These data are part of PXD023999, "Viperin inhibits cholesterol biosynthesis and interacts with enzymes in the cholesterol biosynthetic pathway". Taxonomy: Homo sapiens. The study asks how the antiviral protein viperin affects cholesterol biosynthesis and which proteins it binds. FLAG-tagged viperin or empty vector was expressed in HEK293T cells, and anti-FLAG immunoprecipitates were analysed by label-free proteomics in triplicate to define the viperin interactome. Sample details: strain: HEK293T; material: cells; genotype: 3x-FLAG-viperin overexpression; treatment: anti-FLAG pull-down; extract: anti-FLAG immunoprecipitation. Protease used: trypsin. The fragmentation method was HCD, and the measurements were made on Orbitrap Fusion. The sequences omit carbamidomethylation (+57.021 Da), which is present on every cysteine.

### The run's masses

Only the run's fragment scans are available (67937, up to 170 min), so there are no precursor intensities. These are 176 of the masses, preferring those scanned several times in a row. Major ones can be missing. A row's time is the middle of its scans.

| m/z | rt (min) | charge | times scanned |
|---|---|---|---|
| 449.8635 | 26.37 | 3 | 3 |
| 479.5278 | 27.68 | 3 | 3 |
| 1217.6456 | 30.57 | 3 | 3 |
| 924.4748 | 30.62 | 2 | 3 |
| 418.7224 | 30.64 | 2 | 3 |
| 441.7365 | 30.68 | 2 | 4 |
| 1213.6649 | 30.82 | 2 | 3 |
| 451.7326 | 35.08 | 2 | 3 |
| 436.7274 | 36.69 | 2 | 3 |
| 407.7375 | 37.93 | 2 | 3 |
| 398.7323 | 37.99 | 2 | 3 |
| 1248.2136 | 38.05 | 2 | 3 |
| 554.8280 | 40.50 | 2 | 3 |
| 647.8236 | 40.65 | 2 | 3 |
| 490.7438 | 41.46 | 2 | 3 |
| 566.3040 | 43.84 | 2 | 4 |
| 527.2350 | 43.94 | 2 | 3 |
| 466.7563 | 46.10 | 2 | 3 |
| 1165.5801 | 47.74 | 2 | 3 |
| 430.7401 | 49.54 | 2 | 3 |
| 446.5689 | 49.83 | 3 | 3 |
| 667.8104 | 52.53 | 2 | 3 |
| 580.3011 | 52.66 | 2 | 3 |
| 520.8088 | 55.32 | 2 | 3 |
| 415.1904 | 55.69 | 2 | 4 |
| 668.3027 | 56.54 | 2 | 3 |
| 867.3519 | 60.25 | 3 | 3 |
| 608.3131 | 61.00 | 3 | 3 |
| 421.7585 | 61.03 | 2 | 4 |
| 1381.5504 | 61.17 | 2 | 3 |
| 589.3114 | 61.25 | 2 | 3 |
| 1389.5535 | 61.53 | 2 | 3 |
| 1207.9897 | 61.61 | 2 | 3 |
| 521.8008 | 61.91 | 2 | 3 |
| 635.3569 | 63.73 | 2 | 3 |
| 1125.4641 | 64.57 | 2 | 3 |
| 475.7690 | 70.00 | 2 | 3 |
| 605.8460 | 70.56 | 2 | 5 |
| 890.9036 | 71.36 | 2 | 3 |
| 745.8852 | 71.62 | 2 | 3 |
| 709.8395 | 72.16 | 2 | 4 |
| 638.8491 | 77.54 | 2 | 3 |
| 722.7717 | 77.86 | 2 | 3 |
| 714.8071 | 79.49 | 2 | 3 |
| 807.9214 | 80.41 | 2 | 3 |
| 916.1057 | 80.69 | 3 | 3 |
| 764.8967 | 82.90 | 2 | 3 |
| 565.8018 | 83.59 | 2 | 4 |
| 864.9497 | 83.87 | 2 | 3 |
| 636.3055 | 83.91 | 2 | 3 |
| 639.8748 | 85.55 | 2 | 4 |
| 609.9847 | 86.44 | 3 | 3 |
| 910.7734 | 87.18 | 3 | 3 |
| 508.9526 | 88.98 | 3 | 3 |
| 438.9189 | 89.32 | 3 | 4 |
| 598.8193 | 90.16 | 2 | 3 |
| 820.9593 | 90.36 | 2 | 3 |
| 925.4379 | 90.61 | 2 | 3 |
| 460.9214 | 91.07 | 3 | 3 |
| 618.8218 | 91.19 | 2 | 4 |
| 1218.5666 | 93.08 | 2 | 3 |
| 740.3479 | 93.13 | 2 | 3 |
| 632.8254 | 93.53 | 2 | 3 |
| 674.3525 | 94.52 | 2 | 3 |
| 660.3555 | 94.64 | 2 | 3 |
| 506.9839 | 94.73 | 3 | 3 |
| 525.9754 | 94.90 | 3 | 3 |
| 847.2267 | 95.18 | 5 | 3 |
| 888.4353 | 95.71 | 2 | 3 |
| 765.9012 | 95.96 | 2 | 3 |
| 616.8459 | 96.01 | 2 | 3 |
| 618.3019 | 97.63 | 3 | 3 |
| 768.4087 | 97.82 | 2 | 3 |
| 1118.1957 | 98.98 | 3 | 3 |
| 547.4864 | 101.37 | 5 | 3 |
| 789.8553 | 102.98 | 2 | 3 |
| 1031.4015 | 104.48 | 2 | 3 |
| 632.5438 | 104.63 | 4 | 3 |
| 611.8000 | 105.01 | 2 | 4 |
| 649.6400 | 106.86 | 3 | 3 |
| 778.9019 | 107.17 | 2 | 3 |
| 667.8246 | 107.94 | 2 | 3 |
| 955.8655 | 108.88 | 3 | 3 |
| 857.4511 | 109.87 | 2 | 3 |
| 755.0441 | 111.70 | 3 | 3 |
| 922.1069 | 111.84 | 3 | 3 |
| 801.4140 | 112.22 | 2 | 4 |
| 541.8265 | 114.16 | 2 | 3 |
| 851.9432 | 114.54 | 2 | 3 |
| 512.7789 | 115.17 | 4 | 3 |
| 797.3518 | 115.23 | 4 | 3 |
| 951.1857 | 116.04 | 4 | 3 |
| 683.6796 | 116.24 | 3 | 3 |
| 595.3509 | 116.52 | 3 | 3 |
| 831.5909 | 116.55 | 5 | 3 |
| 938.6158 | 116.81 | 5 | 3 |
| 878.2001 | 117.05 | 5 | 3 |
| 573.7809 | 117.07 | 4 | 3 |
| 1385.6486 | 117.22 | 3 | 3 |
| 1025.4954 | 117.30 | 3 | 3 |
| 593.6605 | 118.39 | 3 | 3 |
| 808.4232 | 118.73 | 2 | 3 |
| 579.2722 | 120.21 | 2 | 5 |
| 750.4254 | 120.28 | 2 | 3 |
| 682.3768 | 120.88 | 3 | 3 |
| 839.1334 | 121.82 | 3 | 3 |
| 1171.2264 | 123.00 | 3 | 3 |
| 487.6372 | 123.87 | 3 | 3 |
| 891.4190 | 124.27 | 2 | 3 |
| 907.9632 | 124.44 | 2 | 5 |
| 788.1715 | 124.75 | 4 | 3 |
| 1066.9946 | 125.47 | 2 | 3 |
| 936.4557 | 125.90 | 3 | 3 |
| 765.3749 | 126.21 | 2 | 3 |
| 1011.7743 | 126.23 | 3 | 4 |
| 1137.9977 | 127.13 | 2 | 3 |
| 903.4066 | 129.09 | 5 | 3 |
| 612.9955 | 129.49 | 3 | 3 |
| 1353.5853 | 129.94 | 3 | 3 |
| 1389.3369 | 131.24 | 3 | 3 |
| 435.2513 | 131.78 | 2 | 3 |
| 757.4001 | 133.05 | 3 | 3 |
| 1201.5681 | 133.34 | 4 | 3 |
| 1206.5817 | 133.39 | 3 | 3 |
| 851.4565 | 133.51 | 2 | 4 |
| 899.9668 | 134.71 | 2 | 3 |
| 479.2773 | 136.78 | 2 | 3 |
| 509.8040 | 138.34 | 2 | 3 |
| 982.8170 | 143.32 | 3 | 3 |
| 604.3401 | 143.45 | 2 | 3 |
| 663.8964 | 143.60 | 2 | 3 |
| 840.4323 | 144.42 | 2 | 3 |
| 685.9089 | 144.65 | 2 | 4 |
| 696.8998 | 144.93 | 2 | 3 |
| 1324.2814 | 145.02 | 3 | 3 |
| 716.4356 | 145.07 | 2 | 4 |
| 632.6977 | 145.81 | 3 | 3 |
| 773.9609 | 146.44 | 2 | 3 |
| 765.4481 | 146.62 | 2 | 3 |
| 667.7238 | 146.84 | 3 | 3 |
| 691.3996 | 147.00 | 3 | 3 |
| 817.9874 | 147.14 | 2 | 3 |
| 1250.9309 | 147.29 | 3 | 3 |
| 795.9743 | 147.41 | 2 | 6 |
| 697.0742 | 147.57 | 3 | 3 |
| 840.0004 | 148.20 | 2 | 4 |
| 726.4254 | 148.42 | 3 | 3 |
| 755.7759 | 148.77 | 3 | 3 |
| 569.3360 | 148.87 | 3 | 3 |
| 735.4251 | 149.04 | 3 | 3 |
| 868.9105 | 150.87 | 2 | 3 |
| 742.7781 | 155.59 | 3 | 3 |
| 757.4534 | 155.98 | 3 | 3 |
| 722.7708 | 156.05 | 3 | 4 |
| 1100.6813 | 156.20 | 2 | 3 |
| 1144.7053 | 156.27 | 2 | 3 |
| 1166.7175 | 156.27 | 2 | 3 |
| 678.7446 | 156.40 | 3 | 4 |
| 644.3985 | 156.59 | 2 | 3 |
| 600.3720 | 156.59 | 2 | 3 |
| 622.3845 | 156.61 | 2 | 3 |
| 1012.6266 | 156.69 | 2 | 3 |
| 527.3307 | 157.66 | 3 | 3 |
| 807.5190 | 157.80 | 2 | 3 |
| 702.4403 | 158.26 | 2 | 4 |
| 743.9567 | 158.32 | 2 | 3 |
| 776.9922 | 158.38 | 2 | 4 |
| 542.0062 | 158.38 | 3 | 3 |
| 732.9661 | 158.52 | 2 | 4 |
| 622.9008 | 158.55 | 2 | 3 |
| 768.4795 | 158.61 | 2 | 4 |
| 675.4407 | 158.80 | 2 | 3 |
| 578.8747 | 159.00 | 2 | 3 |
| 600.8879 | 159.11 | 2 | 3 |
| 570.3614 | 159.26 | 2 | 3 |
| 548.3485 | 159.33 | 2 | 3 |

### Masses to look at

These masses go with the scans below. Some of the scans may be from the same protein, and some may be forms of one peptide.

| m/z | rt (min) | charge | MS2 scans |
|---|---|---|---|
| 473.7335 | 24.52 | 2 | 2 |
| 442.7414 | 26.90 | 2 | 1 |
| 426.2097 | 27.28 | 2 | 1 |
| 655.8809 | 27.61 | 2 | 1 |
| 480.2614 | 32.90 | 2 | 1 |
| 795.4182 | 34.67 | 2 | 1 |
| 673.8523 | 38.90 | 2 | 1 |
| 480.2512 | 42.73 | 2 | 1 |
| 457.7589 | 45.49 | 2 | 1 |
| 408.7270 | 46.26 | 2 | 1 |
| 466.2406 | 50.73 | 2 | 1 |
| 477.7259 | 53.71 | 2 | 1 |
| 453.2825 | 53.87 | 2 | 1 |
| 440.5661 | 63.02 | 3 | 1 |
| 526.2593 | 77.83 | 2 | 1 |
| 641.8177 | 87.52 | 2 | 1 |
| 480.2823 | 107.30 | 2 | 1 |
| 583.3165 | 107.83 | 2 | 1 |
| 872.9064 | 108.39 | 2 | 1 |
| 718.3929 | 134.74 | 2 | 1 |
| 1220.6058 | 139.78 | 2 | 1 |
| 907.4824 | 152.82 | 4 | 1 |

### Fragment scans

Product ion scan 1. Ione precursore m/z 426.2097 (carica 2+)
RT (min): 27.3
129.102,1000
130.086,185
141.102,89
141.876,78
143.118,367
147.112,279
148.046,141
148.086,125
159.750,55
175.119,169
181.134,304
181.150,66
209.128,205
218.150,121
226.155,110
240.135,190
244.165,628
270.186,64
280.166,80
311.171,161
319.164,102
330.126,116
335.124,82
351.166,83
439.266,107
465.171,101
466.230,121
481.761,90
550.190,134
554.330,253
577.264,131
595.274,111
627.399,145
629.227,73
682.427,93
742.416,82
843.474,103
Suggested sequence: KAM[Oxidation]TCPK (45%)
From: Olfactory receptor 6X1 (OR6X1, Q8NH79), if the peptide is right
Assignments: 129.102 [y1-H2O], 244.165 [y2], 147.112 [y1], 130.086 [y1-NH3], 226.155 [y2-H2O]

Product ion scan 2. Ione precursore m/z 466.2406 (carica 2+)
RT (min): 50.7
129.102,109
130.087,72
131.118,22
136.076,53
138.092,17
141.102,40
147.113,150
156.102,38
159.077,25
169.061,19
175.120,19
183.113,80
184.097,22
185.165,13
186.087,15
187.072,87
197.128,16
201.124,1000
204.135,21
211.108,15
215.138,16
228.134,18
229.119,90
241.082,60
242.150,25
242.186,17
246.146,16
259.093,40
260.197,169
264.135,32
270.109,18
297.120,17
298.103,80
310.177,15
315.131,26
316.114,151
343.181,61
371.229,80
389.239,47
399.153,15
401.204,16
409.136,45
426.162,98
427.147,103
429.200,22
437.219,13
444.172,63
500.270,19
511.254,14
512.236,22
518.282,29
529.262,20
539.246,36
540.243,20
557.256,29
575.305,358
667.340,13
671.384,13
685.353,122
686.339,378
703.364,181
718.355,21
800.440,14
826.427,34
Suggested sequence: DLQGEEIK (99%)
From: Fanconi anemia group D2 protein (FANCD2, Q9BXW9)
Assignments: 201.124 [a2], 686.339 [y6-NH3], 575.305 [y5], 703.364 [y6], 260.197 [y2], 316.114 [internal GEE], 147.113 [y1], 685.353 [y6-H2O], 129.102 [y1-H2O], 229.119 [b2], 187.072 [internal GE], 298.103 [internal GEE-H2O], 371.229 [y3-H2O], 130.087 [y1-NH3], 444.172 [internal QGEE], 343.181 [y6-H2O++], 241.082 [internal EE-H2O], 389.239 [y3], 259.093 [internal EE], 518.282 [y4], 315.131 [internal QGE], 242.150 [internal LQ], 159.077 [internal GE-CO], 429.200 [internal GEEI], 169.061 [internal GE-H2O], 500.270 [y4-H2O], 242.186 [y2-H2O], 297.120 [internal QGE-H2O], 186.087 [internal QG], 211.108 [b2-H2O]

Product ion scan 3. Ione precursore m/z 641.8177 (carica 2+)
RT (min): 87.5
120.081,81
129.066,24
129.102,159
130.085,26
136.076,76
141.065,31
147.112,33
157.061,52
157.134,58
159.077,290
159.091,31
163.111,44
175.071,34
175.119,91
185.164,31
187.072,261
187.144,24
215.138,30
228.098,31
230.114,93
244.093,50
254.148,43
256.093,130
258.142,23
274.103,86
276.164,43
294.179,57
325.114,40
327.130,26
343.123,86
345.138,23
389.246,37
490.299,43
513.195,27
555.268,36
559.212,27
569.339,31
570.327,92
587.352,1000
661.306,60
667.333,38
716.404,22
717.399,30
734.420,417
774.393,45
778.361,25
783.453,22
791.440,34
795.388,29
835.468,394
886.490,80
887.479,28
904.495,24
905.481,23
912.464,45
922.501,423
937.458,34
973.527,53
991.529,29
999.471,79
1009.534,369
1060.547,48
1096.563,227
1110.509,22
Suggested sequence: DASSSTFPTLTR (99%)
From: Fanconi anemia group D2 protein (FANCD2, Q9BXW9)
Assignments: 587.352 [y5], 922.501 [y8], 734.420 [y6], 835.468 [y7], 1009.534 [y9], 159.077 [a2], 187.072 [b2], 1096.563 [y10], 256.093 [b3-H2O], 570.327 [y5-NH3], 175.119 [y1], 274.103 [b3], 343.123 [b4-H2O], 120.081 [imm. F], 157.061 [internal SS-H2O], 490.299 [y4], 276.164 [y2], 175.071 [internal SS], 569.339 [y5-H2O], 215.138 [internal TL], 717.399 [y6-NH3], 991.529 [y9-H2O], 187.144 [internal TL-CO], 904.495 [y8-H2O], 905.481 [y8-NH3], 716.404 [y6-H2O]

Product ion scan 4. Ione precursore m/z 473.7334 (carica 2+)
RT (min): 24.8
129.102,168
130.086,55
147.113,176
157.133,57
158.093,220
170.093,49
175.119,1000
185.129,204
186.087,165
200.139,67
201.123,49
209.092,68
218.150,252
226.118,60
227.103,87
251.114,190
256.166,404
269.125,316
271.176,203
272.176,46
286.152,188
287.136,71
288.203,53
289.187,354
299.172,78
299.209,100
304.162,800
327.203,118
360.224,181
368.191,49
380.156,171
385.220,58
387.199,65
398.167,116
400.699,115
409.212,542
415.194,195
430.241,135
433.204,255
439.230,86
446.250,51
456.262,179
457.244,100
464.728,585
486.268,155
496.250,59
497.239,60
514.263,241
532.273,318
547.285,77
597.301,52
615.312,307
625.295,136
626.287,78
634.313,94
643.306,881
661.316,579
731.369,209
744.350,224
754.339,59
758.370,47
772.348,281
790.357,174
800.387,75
Suggested sequence: EREVEER (99%)
From: Eukaryotic translation initiation factor 4B (EIF4B, P23588)
Assignments: 175.119 [y1], 643.306 [b5], 304.162 [y2], 464.728 [prec-H2O++], 661.316 [y5], 409.212 [y6++], 532.273 [y4], 269.125 [b2-NH3], 615.312 [a5], 772.348 [b6], 433.204 [y3], 514.263 [b4], 744.350 [a6], 158.093 [y1-NH3], 415.194 [b3], 286.152 [b2], 486.268 [a4], 625.295 [b5-H2O], 398.167 [b3-NH3], 400.699 [y6-NH3++], 800.387 [y6-NH3], 287.136 [y2-NH3], 387.199 [a3], 497.239 [b4-NH3], 496.250 [b4-H2O], 754.339 [b6-H2O], 385.220 [internal REV]

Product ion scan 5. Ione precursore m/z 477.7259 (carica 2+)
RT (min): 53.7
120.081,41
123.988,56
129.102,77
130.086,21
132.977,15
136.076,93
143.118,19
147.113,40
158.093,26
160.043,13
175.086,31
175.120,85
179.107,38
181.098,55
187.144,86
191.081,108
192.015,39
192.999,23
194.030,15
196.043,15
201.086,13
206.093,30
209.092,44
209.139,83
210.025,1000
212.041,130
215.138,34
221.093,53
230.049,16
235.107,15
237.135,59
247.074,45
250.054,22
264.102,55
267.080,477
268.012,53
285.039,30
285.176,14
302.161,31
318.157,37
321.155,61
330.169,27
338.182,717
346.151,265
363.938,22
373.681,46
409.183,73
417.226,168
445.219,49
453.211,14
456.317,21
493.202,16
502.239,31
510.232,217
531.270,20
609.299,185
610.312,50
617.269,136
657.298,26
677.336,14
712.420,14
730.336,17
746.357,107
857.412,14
Suggested sequence: [Gln->pyro-Glu]-QPHVGDYR (99%)
From: Proteasome activator complex subunit 1 (PSME1, Q06323)
Assignments: 338.182 [y2], 346.151 [b3], 510.232 [y4], 609.299 [y5], 417.226 [a4], 617.269 [b6], 191.081 [b2-H2O], 746.357 [y6], 136.076 [imm. Y], 175.120 [y1], 209.139 [internal HV-CO], 409.183 [internal HVGD], 321.155 [y2-NH3], 237.135 [internal HV], 181.098 [a2], 445.219 [b4], 373.681 [y6++], 209.092 [b2], 318.157 [a3], 502.239 [b5], 158.093 [y1-NH3], 493.202 [y4-NH3], 453.211 [y3]

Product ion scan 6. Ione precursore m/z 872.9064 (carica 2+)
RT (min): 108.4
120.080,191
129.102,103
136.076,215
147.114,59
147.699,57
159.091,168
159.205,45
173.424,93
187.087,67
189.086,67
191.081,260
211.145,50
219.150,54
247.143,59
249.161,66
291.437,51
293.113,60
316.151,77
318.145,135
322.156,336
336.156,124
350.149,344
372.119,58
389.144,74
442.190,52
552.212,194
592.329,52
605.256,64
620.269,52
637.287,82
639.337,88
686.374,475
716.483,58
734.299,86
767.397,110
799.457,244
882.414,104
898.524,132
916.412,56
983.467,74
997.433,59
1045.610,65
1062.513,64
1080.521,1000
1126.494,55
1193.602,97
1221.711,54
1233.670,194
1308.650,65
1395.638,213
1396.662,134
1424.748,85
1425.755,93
Suggested sequence: YWSDIPTDQYESLK (99%)
From: Importin-13 (IPO13, O94829)
Assignments: 1080.521 [y9], 350.149 [b2], 322.156 [a2], 136.076 [imm. Y], 1395.638 [y12], 552.212 [b4], 159.091 [imm. W], 767.397 [y6], 882.414 [y7], 129.102 [y1-H2O], 1193.602 [y10], 639.337 [y5], 734.299 [internal PTDQYE], 316.151 [internal SDI], 389.144 [internal WSD], 983.467 [y8], 1308.650 [y11], 1062.513 [y9-H2O], 605.256 [internal PTDQY], 293.113 [internal YE], 147.114 [y1], 442.190 [internal PTDQ], 211.145 [internal IP]

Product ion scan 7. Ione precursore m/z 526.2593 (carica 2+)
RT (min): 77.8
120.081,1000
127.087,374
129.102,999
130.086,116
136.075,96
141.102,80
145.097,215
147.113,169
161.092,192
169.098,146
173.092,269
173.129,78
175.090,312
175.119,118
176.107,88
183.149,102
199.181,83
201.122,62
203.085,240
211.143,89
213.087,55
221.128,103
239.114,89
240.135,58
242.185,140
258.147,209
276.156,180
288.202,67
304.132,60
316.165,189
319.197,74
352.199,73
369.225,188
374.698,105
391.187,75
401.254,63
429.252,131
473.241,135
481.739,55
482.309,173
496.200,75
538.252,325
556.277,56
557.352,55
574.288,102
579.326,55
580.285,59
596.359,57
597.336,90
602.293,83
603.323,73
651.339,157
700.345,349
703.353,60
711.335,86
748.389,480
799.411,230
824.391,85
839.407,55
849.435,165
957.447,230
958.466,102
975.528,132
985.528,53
Suggested sequence: AMTPIFDEK (99%)
From: Small subunit processome component 20 homolog (UTP20, O75691)
Assignments: 120.081 [imm. F], 129.102 [y1-H2O], 748.389 [y6], 538.252 [y4], 175.090 [a2], 203.085 [b2], 258.147 [y2-H2O], 276.156 [y2], 147.113 [y1], 849.435 [y7], 651.339 [y5], 473.241 [internal PIFD], 130.086 [y1-NH3], 374.698 [y6++], 391.187 [y3], 304.132 [b3], 481.739 [y8-H2O++]

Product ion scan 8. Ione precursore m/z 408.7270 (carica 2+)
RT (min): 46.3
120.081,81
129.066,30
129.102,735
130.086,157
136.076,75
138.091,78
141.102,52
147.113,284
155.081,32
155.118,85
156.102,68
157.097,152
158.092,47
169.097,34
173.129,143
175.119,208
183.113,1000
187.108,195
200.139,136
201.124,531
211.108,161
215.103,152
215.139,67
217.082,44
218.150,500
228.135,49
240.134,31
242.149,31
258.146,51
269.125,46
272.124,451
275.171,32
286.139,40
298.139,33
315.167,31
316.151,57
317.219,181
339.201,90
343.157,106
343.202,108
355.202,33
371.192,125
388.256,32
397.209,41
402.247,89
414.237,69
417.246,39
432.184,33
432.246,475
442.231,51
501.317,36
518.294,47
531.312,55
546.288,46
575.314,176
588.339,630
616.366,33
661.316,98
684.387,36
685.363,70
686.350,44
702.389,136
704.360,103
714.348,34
Suggested sequence: EVGVDVAK (99%)
From: Trifunctional enzyme subunit alpha, mitochondrial (HADHA, P40939)
Assignments: 129.102 [y1-H2O], 588.339 [y6], 201.124 [a2], 218.150 [y2], 432.246 [y4], 272.124 [internal GVD], 147.113 [y1], 317.219 [y3], 211.108 [b2-H2O], 130.086 [y1-NH3], 200.139 [y2-H2O], 371.192 [internal VGVD], 414.237 [y4-H2O], 531.312 [y5], 258.146 [a3], 286.139 [b3]

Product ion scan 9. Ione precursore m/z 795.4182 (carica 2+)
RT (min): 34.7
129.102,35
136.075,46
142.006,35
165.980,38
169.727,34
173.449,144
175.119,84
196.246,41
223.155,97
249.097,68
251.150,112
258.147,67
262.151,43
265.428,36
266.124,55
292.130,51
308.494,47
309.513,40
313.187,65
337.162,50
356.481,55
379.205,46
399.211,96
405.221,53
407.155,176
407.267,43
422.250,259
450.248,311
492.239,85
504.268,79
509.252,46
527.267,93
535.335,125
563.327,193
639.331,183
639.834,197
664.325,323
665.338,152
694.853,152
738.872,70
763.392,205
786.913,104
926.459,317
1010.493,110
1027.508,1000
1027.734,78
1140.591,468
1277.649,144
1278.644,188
Suggested sequence: LAQHITYVHQHSR (99%)
From: DNA replication licensing factor MCM7 (MCM7, P33993)
Assignments: 1027.508 [y8], 1140.591 [y9], 664.325 [y5], 926.459 [y7], 450.248 [b4], 422.250 [a4], 763.392 [y6], 639.834 [y10++ isotope], 563.327 [b5], 1278.644 [y10 isotope], 639.331 [y10++], 694.853 [y11-NH3++], 1277.649 [y10], 535.335 [a5], 251.150 [internal HI], 1010.493 [y8-NH3], 786.913 [prec-NH3++], 223.155 [internal HI-CO], 399.211 [y3], 527.267 [y4], 175.119 [y1], 738.872 [y12++], 313.187 [b3], 266.124 [internal QH], 405.221 [b7-H2O++], 337.162 [internal AQH], 136.075 [imm. Y], 509.252 [y4-H2O], 262.151 [y2]

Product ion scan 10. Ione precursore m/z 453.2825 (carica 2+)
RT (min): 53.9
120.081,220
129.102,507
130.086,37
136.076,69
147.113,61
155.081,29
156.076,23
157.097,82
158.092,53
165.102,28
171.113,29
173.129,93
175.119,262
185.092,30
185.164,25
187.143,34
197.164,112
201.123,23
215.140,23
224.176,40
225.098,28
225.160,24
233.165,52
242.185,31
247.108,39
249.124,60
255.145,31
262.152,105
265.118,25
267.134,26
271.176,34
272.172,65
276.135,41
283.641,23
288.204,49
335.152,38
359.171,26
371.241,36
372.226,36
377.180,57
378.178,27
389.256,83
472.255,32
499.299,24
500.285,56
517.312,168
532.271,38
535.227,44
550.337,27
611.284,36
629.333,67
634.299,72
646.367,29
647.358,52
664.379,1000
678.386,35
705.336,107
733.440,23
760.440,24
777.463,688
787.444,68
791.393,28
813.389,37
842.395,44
Suggested sequence: KLFQTLR (99%)
From: Fanconi anemia group D2 protein (FANCD2, Q9BXW9)
Assignments: 664.379 [y5], 777.463 [y6], 175.119 [y1], 120.081 [imm. F], 517.312 [b4], 389.256 [b3], 377.180 [internal FQT], 500.285 [b4-NH3], 158.092 [y1-NH3], 647.358 [y5-NH3], 288.204 [y2], 276.135 [internal FQ], 224.176 [b2-H2O], 372.226 [b3-NH3], 371.241 [b3-H2O], 187.143 [internal TL-CO], 271.176 [y2-NH3], 242.185 [b2], 646.367 [y5-H2O], 359.171 [internal FQT-H2O], 499.299 [b4-H2O], 225.160 [b2-NH3], 760.440 [y6-NH3], 215.140 [internal TL]

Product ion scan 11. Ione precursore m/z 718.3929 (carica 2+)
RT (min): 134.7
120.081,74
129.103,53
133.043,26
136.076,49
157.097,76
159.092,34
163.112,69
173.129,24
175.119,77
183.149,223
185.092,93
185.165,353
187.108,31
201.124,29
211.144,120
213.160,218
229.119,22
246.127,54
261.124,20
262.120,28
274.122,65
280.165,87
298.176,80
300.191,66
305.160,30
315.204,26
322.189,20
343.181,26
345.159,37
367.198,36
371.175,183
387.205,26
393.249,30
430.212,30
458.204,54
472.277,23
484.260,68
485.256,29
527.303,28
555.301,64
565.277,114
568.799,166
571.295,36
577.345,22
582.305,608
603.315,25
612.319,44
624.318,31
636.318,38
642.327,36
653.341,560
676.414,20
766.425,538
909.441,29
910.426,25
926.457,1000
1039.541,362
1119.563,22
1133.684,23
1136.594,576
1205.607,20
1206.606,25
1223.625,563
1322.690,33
Suggested sequence: LVSPLCLAPYFR (99%)
From: Fanconi anemia group D2 protein (FANCD2, Q9BXW9)
Assignments: 926.457 [y7], 582.305 [y4], 1136.594 [y9], 1223.625 [y10], 653.341 [y5], 766.425 [y6], 1039.541 [y8], 185.165 [a2], 183.149 [internal PL-CO], 213.160 [b2], 371.175 [internal PLC], 568.799 [y9++], 211.144 [internal PL], 565.277 [y4-NH3], 185.092 [internal SP], 280.165 [internal SPL-H2O], 298.176 [internal SPL], 175.119 [y1], 157.097 [internal SP-CO], 120.081 [imm. F], 484.260 [internal PLCL], 300.191 [b3], 274.122 [internal LC], 458.204 [internal SPLC], 246.127 [internal LC-CO], 136.076 [imm. Y], 612.319 [y10++], 636.318 [y5-NH3], 345.159 [internal CLA], 1322.690 [y11], 187.108 [internal VS], 305.160 [y2-NH3], 485.256 [y3], 133.043 [imm. C(cam)], 387.205 [internal LCL], 603.315 [y10-H2O++], 1206.606 [y10-NH3], 1119.563 [y9-NH3], 261.124 [internal PY], 322.189 [y2], 1205.607 [y10-H2O]

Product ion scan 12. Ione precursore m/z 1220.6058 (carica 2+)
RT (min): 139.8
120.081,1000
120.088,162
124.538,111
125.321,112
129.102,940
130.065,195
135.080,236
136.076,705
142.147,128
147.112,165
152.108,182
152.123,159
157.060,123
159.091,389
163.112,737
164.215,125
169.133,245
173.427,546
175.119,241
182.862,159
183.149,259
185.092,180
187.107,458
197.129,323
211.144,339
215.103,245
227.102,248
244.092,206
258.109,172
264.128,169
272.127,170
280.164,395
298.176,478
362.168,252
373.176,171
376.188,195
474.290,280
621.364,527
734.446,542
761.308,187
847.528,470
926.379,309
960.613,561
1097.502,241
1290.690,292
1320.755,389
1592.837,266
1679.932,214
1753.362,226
Suggested sequence: ASSSGNQESSGQSCIILLFDVIK (90%)
From: Fanconi anemia group D2 protein (FANCD2, Q9BXW9)
Assignments: 120.081 [imm. F], 129.102 [y1-H2O], 960.613 [y8], 734.446 [y6], 621.364 [y5], 847.528 [y7], 1320.755 [y11], 474.290 [y4], 1679.932 [y15], 376.188 [internal LFD], 761.308 [b8], 147.112 [y1]

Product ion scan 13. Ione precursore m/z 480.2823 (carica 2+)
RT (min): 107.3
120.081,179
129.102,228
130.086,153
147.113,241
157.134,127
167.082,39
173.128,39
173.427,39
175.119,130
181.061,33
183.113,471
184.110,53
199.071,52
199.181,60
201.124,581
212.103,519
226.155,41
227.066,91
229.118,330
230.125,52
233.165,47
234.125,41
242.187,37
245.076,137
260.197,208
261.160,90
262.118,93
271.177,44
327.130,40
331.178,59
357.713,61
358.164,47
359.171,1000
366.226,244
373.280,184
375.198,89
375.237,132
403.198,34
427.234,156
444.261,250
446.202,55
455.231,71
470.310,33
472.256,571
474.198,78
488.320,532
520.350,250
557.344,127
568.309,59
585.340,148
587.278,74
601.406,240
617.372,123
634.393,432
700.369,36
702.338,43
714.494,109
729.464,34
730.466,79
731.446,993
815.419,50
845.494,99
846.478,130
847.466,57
Suggested sequence: LDPNFLLK (99%)
From: Fanconi anemia group D2 protein (FANCD2, Q9BXW9)
Assignments: 359.171 [internal PNF], 731.446 [y6], 201.124 [a2], 472.256 [internal PNFL], 634.393 [y5], 229.118 [b2], 520.350 [y4], 366.226 [y6++], 147.113 [y1], 129.102 [y1-H2O], 260.197 [y2], 373.280 [y3], 120.081 [imm. F], 130.086 [y1-NH3], 585.340 [internal PNFLL], 846.478 [y7], 617.372 [y5-NH3], 474.198 [internal DPNF], 587.278 [b5], 357.713 [y6-NH3++], 327.130 [internal DPN], 242.187 [y2-H2O], 700.369 [b6]
Probable second peptide in the scan: EDLILSLR (2+), giving 175.119 [y1], 245.076 [b2], 358.164 [b3], 375.237 [y3], 488.320 [y4], 601.406 [y5]

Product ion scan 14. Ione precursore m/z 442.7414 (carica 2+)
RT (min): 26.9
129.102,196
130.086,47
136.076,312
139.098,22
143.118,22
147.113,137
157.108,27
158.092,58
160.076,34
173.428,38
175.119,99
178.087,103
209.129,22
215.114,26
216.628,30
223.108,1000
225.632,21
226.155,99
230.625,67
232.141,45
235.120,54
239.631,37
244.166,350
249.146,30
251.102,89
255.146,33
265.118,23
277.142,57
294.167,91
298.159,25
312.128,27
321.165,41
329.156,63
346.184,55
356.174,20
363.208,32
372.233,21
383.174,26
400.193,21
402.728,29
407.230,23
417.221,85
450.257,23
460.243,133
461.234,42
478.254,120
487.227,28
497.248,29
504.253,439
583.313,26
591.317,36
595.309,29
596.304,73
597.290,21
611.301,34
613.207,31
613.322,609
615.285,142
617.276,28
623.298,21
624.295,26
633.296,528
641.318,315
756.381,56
Suggested sequence: RHPSYPK (98%)
From: Fanconi anemia group D2 protein (FANCD2, Q9BXW9)
Assignments: 613.322 [a5], 244.166 [y2], 641.318 [b5], 136.076 [imm. Y], 129.102 [y1-H2O], 147.113 [y1], 460.243 [b4-H2O], 478.254 [b4], 226.155 [y2-H2O], 294.167 [b2], 230.625 [b4-H2O++], 277.142 [b2-NH3], 130.086 [y1-NH3], 321.165 [b5++], 239.631 [b4++], 591.317 [y5], 624.295 [b5-NH3], 407.230 [y3], 450.257 [a4], 356.174 [y6-NH3++]

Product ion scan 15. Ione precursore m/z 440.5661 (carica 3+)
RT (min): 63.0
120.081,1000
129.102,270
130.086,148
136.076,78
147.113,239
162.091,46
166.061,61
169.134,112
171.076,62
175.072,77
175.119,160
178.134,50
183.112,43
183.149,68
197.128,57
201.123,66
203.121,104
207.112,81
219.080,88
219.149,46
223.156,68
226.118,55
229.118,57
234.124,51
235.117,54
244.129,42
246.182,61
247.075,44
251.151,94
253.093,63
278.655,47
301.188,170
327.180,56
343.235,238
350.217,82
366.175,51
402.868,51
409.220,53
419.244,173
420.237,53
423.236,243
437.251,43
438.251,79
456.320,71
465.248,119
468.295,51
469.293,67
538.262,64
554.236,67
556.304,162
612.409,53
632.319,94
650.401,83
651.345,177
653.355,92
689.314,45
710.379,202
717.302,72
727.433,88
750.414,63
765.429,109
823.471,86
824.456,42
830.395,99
Suggested sequence: LHDMLGPHMLR (90%)
From: Chromodomain-helicase-DNA-binding protein 4 (CHD4, Q14839)
Assignments: 710.379 [y6], 419.244 [y3], 556.304 [y4], 175.119 [y1], 251.151 [b2], 653.355 [y5], 223.156 [a2], 327.180 [y5++], 366.175 [b3], 402.868 [y10+++], 278.655 [y4++]
Probable second peptide in the scan: FSDDKDGVLPVK (3+), giving 147.113 [y1], 246.182 [y2], 343.235 [y3], 456.320 [y4], 612.409 [y6], 727.433 [y7]

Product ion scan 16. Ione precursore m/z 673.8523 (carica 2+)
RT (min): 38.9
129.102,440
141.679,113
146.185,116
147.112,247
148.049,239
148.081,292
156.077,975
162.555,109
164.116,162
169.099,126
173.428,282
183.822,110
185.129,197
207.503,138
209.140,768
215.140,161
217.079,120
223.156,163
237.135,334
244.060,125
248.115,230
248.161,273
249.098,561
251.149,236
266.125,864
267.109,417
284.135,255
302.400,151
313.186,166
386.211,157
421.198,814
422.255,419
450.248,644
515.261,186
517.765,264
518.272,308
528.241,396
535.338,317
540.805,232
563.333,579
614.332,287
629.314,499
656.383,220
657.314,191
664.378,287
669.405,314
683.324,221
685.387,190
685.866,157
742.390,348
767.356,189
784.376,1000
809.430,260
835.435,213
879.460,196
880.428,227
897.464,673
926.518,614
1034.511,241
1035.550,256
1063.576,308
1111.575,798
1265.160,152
Compared with scan 9, the neutral mass is about 243.13 Da lighter. The peaks in common include that scan's b3, b4 and b5. Moved by the same mass: that scan's y3 to 156.077 (y1 here), y4 to 284.135 (y2 here), y5 to 421.198 (y3 here), y7 to 683.324 (y5 here), y8 to 784.376 (y6 here).
Suggested sequence: LAQHITYVHQH (99%)
From: DNA replication licensing factor MCM7 (MCM7, P33993)
Assignments: 784.376 [y6], 156.077 [y1], 266.125 [y2-H2O], 421.198 [y3], 209.140 [internal VH-CO], 897.464 [y7], 450.248 [b4], 926.518 [b8], 563.333 [b5], 422.255 [a4], 267.109 [y2-NH3], 237.135 [internal VH], 535.338 [a5], 1063.576 [b9], 664.378 [b6], 517.765 [y8++], 809.430 [b7-H2O], 284.135 [y2], 1034.511 [y8], 251.149 [internal HI], 880.428 [y7-NH3], 683.324 [y5], 185.129 [b2], 879.460 [y7-H2O], 767.356 [y6-NH3], 515.261 [internal HITY], 313.186 [b3], 223.156 [internal HI-CO], 215.140 [internal IT]

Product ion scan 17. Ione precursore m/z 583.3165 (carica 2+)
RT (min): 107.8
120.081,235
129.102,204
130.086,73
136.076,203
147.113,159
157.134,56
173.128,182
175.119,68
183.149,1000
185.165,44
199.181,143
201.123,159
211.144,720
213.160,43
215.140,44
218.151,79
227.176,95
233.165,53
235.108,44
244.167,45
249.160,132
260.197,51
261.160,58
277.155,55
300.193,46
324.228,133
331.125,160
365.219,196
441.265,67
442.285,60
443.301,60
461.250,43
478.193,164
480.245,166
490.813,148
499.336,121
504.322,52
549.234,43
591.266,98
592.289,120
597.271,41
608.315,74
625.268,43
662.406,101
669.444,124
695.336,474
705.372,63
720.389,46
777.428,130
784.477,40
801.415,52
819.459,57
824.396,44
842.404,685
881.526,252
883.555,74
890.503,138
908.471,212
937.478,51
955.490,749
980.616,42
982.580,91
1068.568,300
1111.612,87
Suggested sequence: PLLFSQDFAK (99%)
From: Fanconi anemia group D2 protein (FANCD2, Q9BXW9)
Assignments: 183.149 [a2], 955.490 [y8], 211.144 [b2], 842.404 [y7], 695.336 [y6], 1068.568 [y9], 120.081 [imm. F], 129.102 [y1-H2O], 365.219 [y3], 480.245 [y4], 478.193 [internal FSQD], 331.125 [internal SQD], 147.113 [y1], 201.123 [y2-NH3], 199.181 [internal LL-CO], 324.228 [b3], 227.176 [internal LL], 218.151 [y2], 130.086 [y1-NH3], 261.160 [internal LF], 233.165 [internal LF-CO], 801.415 [b7], 937.478 [y8-H2O], 235.108 [internal FS], 824.396 [y7-H2O]

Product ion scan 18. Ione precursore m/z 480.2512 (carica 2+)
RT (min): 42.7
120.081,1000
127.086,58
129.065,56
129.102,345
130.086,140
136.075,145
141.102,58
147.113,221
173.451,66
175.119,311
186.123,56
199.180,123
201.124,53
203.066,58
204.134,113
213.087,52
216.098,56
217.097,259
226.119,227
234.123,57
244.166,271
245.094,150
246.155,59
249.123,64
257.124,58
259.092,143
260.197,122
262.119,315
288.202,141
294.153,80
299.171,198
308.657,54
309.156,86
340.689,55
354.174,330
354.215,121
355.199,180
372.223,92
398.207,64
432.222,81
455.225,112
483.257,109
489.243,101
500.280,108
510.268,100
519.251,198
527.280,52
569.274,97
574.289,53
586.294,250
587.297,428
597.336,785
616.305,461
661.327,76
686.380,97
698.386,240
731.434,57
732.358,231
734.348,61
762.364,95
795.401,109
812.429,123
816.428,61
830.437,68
Suggested sequence: FNTPQQPK (99%)
From: Obg-like ATPase 1 (OLA1, Q9NTK5)
Assignments: 120.081 [imm. F], 597.336 [y5], 129.102 [y1-H2O], 262.119 [b2], 244.166 [y2], 698.386 [y6], 226.119 [internal PQ], 147.113 [y1], 299.171 [y5++], 355.199 [y3-NH3], 245.094 [b2-NH3], 130.086 [y1-NH3], 812.429 [y7], 354.215 [y3-H2O], 455.225 [internal TPQQ], 795.401 [y7-NH3], 483.257 [y4-NH3], 500.280 [y4], 372.223 [y3], 398.207 [y7-NH3++], 257.124 [internal QQ], 234.123 [a2], 216.098 [internal NT], 340.689 [y6-H2O++]

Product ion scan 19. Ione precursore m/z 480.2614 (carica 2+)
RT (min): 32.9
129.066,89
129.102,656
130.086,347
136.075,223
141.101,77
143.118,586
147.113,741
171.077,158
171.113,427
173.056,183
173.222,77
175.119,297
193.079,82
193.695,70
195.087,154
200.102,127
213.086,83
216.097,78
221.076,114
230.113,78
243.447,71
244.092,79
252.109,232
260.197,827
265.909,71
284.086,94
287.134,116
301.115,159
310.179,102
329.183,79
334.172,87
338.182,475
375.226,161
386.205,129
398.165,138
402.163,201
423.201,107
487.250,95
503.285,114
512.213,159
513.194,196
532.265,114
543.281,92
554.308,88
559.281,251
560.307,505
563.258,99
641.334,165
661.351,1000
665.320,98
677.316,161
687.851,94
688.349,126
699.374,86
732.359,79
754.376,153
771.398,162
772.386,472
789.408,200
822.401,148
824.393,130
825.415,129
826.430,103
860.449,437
Suggested sequence: VAQTGQDLK (99%)
From: Translation initiation factor eIF2B subunit alpha (EIF2B1, Q14232)
Assignments: 661.351 [y6], 260.197 [y2], 147.113 [y1], 129.102 [y1-H2O], 143.118 [a2], 560.307 [y5], 772.386 [y7-NH3], 860.449 [y8], 171.113 [b2], 130.086 [y1-NH3], 402.163 [internal TGQD], 789.408 [y7], 771.398 [y7-H2O], 375.226 [y3], 301.115 [internal GQD], 386.205 [y7-H2O++], 200.102 [internal AQ], 287.134 [internal QTG], 503.285 [y4], 543.281 [y5-NH3], 244.092 [internal QD], 230.113 [internal QT], 216.097 [internal QD-CO]

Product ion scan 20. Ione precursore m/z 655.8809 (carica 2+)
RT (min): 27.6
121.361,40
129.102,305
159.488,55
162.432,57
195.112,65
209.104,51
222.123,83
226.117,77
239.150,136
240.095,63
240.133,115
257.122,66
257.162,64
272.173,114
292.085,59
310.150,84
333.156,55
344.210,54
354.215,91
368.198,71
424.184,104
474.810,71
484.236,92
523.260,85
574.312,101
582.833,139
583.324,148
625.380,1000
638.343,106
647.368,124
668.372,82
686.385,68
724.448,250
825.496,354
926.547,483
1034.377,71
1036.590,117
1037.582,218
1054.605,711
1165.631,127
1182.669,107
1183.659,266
Suggested sequence: KQQTTVPQKPR (99%)
From: Polymerase delta-interacting protein 3 (POLDIP3, Q9BY77)
Assignments: 625.380 [y5], 1054.605 [y9], 926.547 [y8], 825.496 [y7], 724.448 [y6], 1037.582 [y9-NH3], 583.324 [y10-NH3++], 582.833 [y10-H2O++], 239.150 [b2-H2O], 1165.631 [y10-NH3], 647.368 [prec-NH3++], 1036.590 [y9-H2O], 240.133 [b2-NH3], 272.173 [y2], 1182.669 [y10], 354.215 [y6-NH3++], 668.372 [b6-H2O], 226.117 [internal PQ], 368.198 [b3-NH3], 686.385 [b6], 257.162 [b2]

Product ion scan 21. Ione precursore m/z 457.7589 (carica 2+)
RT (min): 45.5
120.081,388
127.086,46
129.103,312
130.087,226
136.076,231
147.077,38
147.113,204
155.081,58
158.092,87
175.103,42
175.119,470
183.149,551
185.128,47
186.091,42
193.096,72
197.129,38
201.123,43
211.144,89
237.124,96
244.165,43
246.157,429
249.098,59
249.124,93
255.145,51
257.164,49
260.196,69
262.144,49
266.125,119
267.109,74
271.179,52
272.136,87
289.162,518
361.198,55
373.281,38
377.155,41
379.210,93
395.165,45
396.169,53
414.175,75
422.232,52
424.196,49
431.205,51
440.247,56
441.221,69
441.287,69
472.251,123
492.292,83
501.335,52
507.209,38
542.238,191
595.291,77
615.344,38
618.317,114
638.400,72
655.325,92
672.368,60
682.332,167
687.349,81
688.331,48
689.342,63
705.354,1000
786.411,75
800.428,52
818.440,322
Suggested sequence: FEHQLIK (99%)
From: General transcription factor 3C polypeptide 4 (GTF3C4, Q9UKN8)
Assignments: 120.081 [imm. F], 129.103 [y1-H2O], 130.087 [y1-NH3], 147.113 [y1], 542.238 [b4], 249.124 [a2], 655.325 [b5], 414.175 [b3], 638.400 [y5], 260.196 [y2], 396.169 [b3-H2O], 501.335 [y4], 373.281 [y3]

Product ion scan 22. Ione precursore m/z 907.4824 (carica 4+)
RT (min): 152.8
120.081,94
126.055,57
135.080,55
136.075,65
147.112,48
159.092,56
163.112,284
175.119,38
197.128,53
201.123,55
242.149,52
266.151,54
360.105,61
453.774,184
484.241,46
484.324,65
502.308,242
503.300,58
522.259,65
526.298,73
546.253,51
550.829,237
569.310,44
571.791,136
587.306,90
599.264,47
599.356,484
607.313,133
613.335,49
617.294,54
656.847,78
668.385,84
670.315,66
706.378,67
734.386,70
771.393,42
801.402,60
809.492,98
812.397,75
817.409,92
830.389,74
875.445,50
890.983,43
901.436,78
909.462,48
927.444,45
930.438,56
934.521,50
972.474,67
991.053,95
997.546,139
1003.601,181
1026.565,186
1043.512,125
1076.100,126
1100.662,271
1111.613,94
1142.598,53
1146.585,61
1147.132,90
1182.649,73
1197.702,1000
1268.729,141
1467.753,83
Suggested sequence: GSSGASVAAAAAAAVAVVESMVTATEVAPPPPPVEVPIR (90%)
From: Chromodomain-helicase-DNA-binding protein 4 (CHD4, Q14839)
Assignments: 1197.702 [y11], 599.356 [y11++], 1100.662 [y10], 502.308 [y9++], 550.829 [y10++], 453.774 [y8++], 1003.601 [y9], 1268.729 [y12], 1043.512 [b14], 809.492 [y7], 901.436 [b12], 812.397 [b11-H2O], 830.389 [b11], 972.474 [b13], 670.315 [b9-H2O], 484.324 [y4], 201.123 [internal VT], 617.294 [b8], 266.151 [internal APP], 1142.598 [b15], 197.128 [internal PV], 242.149 [internal VAA], 546.253 [b7], 175.119 [y1]

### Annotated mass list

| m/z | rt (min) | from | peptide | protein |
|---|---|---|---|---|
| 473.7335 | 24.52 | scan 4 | EREVEER | EIF4B |
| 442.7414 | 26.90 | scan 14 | RHPSYPK | FANCD2 |
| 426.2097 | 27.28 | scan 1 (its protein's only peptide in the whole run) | KAM[Oxidation]TCPK (only a guess) | OR6X1, if the peptide is right (rests on one peptide) |
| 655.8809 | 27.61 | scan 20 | KQQTTVPQKPR | POLDIP3 |
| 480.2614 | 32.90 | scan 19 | VAQTGQDLK | EIF2B1 |
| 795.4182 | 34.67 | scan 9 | LAQHITYVHQHSR | MCM7 |
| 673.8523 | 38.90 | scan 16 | LAQHITYVHQH | MCM7 |
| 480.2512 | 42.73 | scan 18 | FNTPQQPK | OLA1 |
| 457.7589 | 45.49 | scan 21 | FEHQLIK | GTF3C4 |
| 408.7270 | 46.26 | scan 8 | EVGVDVAK | HADHA |
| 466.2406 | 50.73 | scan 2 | DLQGEEIK | FANCD2 |
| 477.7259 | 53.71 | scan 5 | [Gln->pyro-Glu]-QPHVGDYR | PSME1 |
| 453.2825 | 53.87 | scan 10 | KLFQTLR | FANCD2 |
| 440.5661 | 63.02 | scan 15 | LHDMLGPHMLR | CHD4 |
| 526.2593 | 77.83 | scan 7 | AMTPIFDEK | UTP20 |
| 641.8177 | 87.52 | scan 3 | DASSSTFPTLTR | FANCD2 |
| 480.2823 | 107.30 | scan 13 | LDPNFLLK | FANCD2 |
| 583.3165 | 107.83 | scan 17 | PLLFSQDFAK | FANCD2 |
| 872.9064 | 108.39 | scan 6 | YWSDIPTDQYESLK | IPO13 |
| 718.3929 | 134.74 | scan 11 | LVSPLCLAPYFR | FANCD2 |
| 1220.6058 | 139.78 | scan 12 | ASSSGNQESSGQSCIILLFDVIK | FANCD2 |
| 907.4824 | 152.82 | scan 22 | GSSGASVAAAAAAAVAVVESMVTATEVAPPPPPVEVPIR | CHD4 |

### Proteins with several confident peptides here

- Scans 2, 3, 10, 11, 12, 13, 14 and 17: 8 peptides of Fanconi anemia group D2 protein (FANCD2, Q9BXW9). These scans cover residues 78-91, 254-261, 329-351, 701-710, 724-735, 1217-1228 and 1393-1400 of its 1451 residues.
- Scans 9 and 16: 2 peptides of DNA replication licensing factor MCM7 (MCM7, P33993). These scans cover residues 533-545 of its 719 residues.
- Scans 15 and 22: 2 peptides of Chromodomain-helicase-DNA-binding protein 4 (CHD4, Q14839). These scans cover residues 220-258 and 946-956 of its 1912 residues.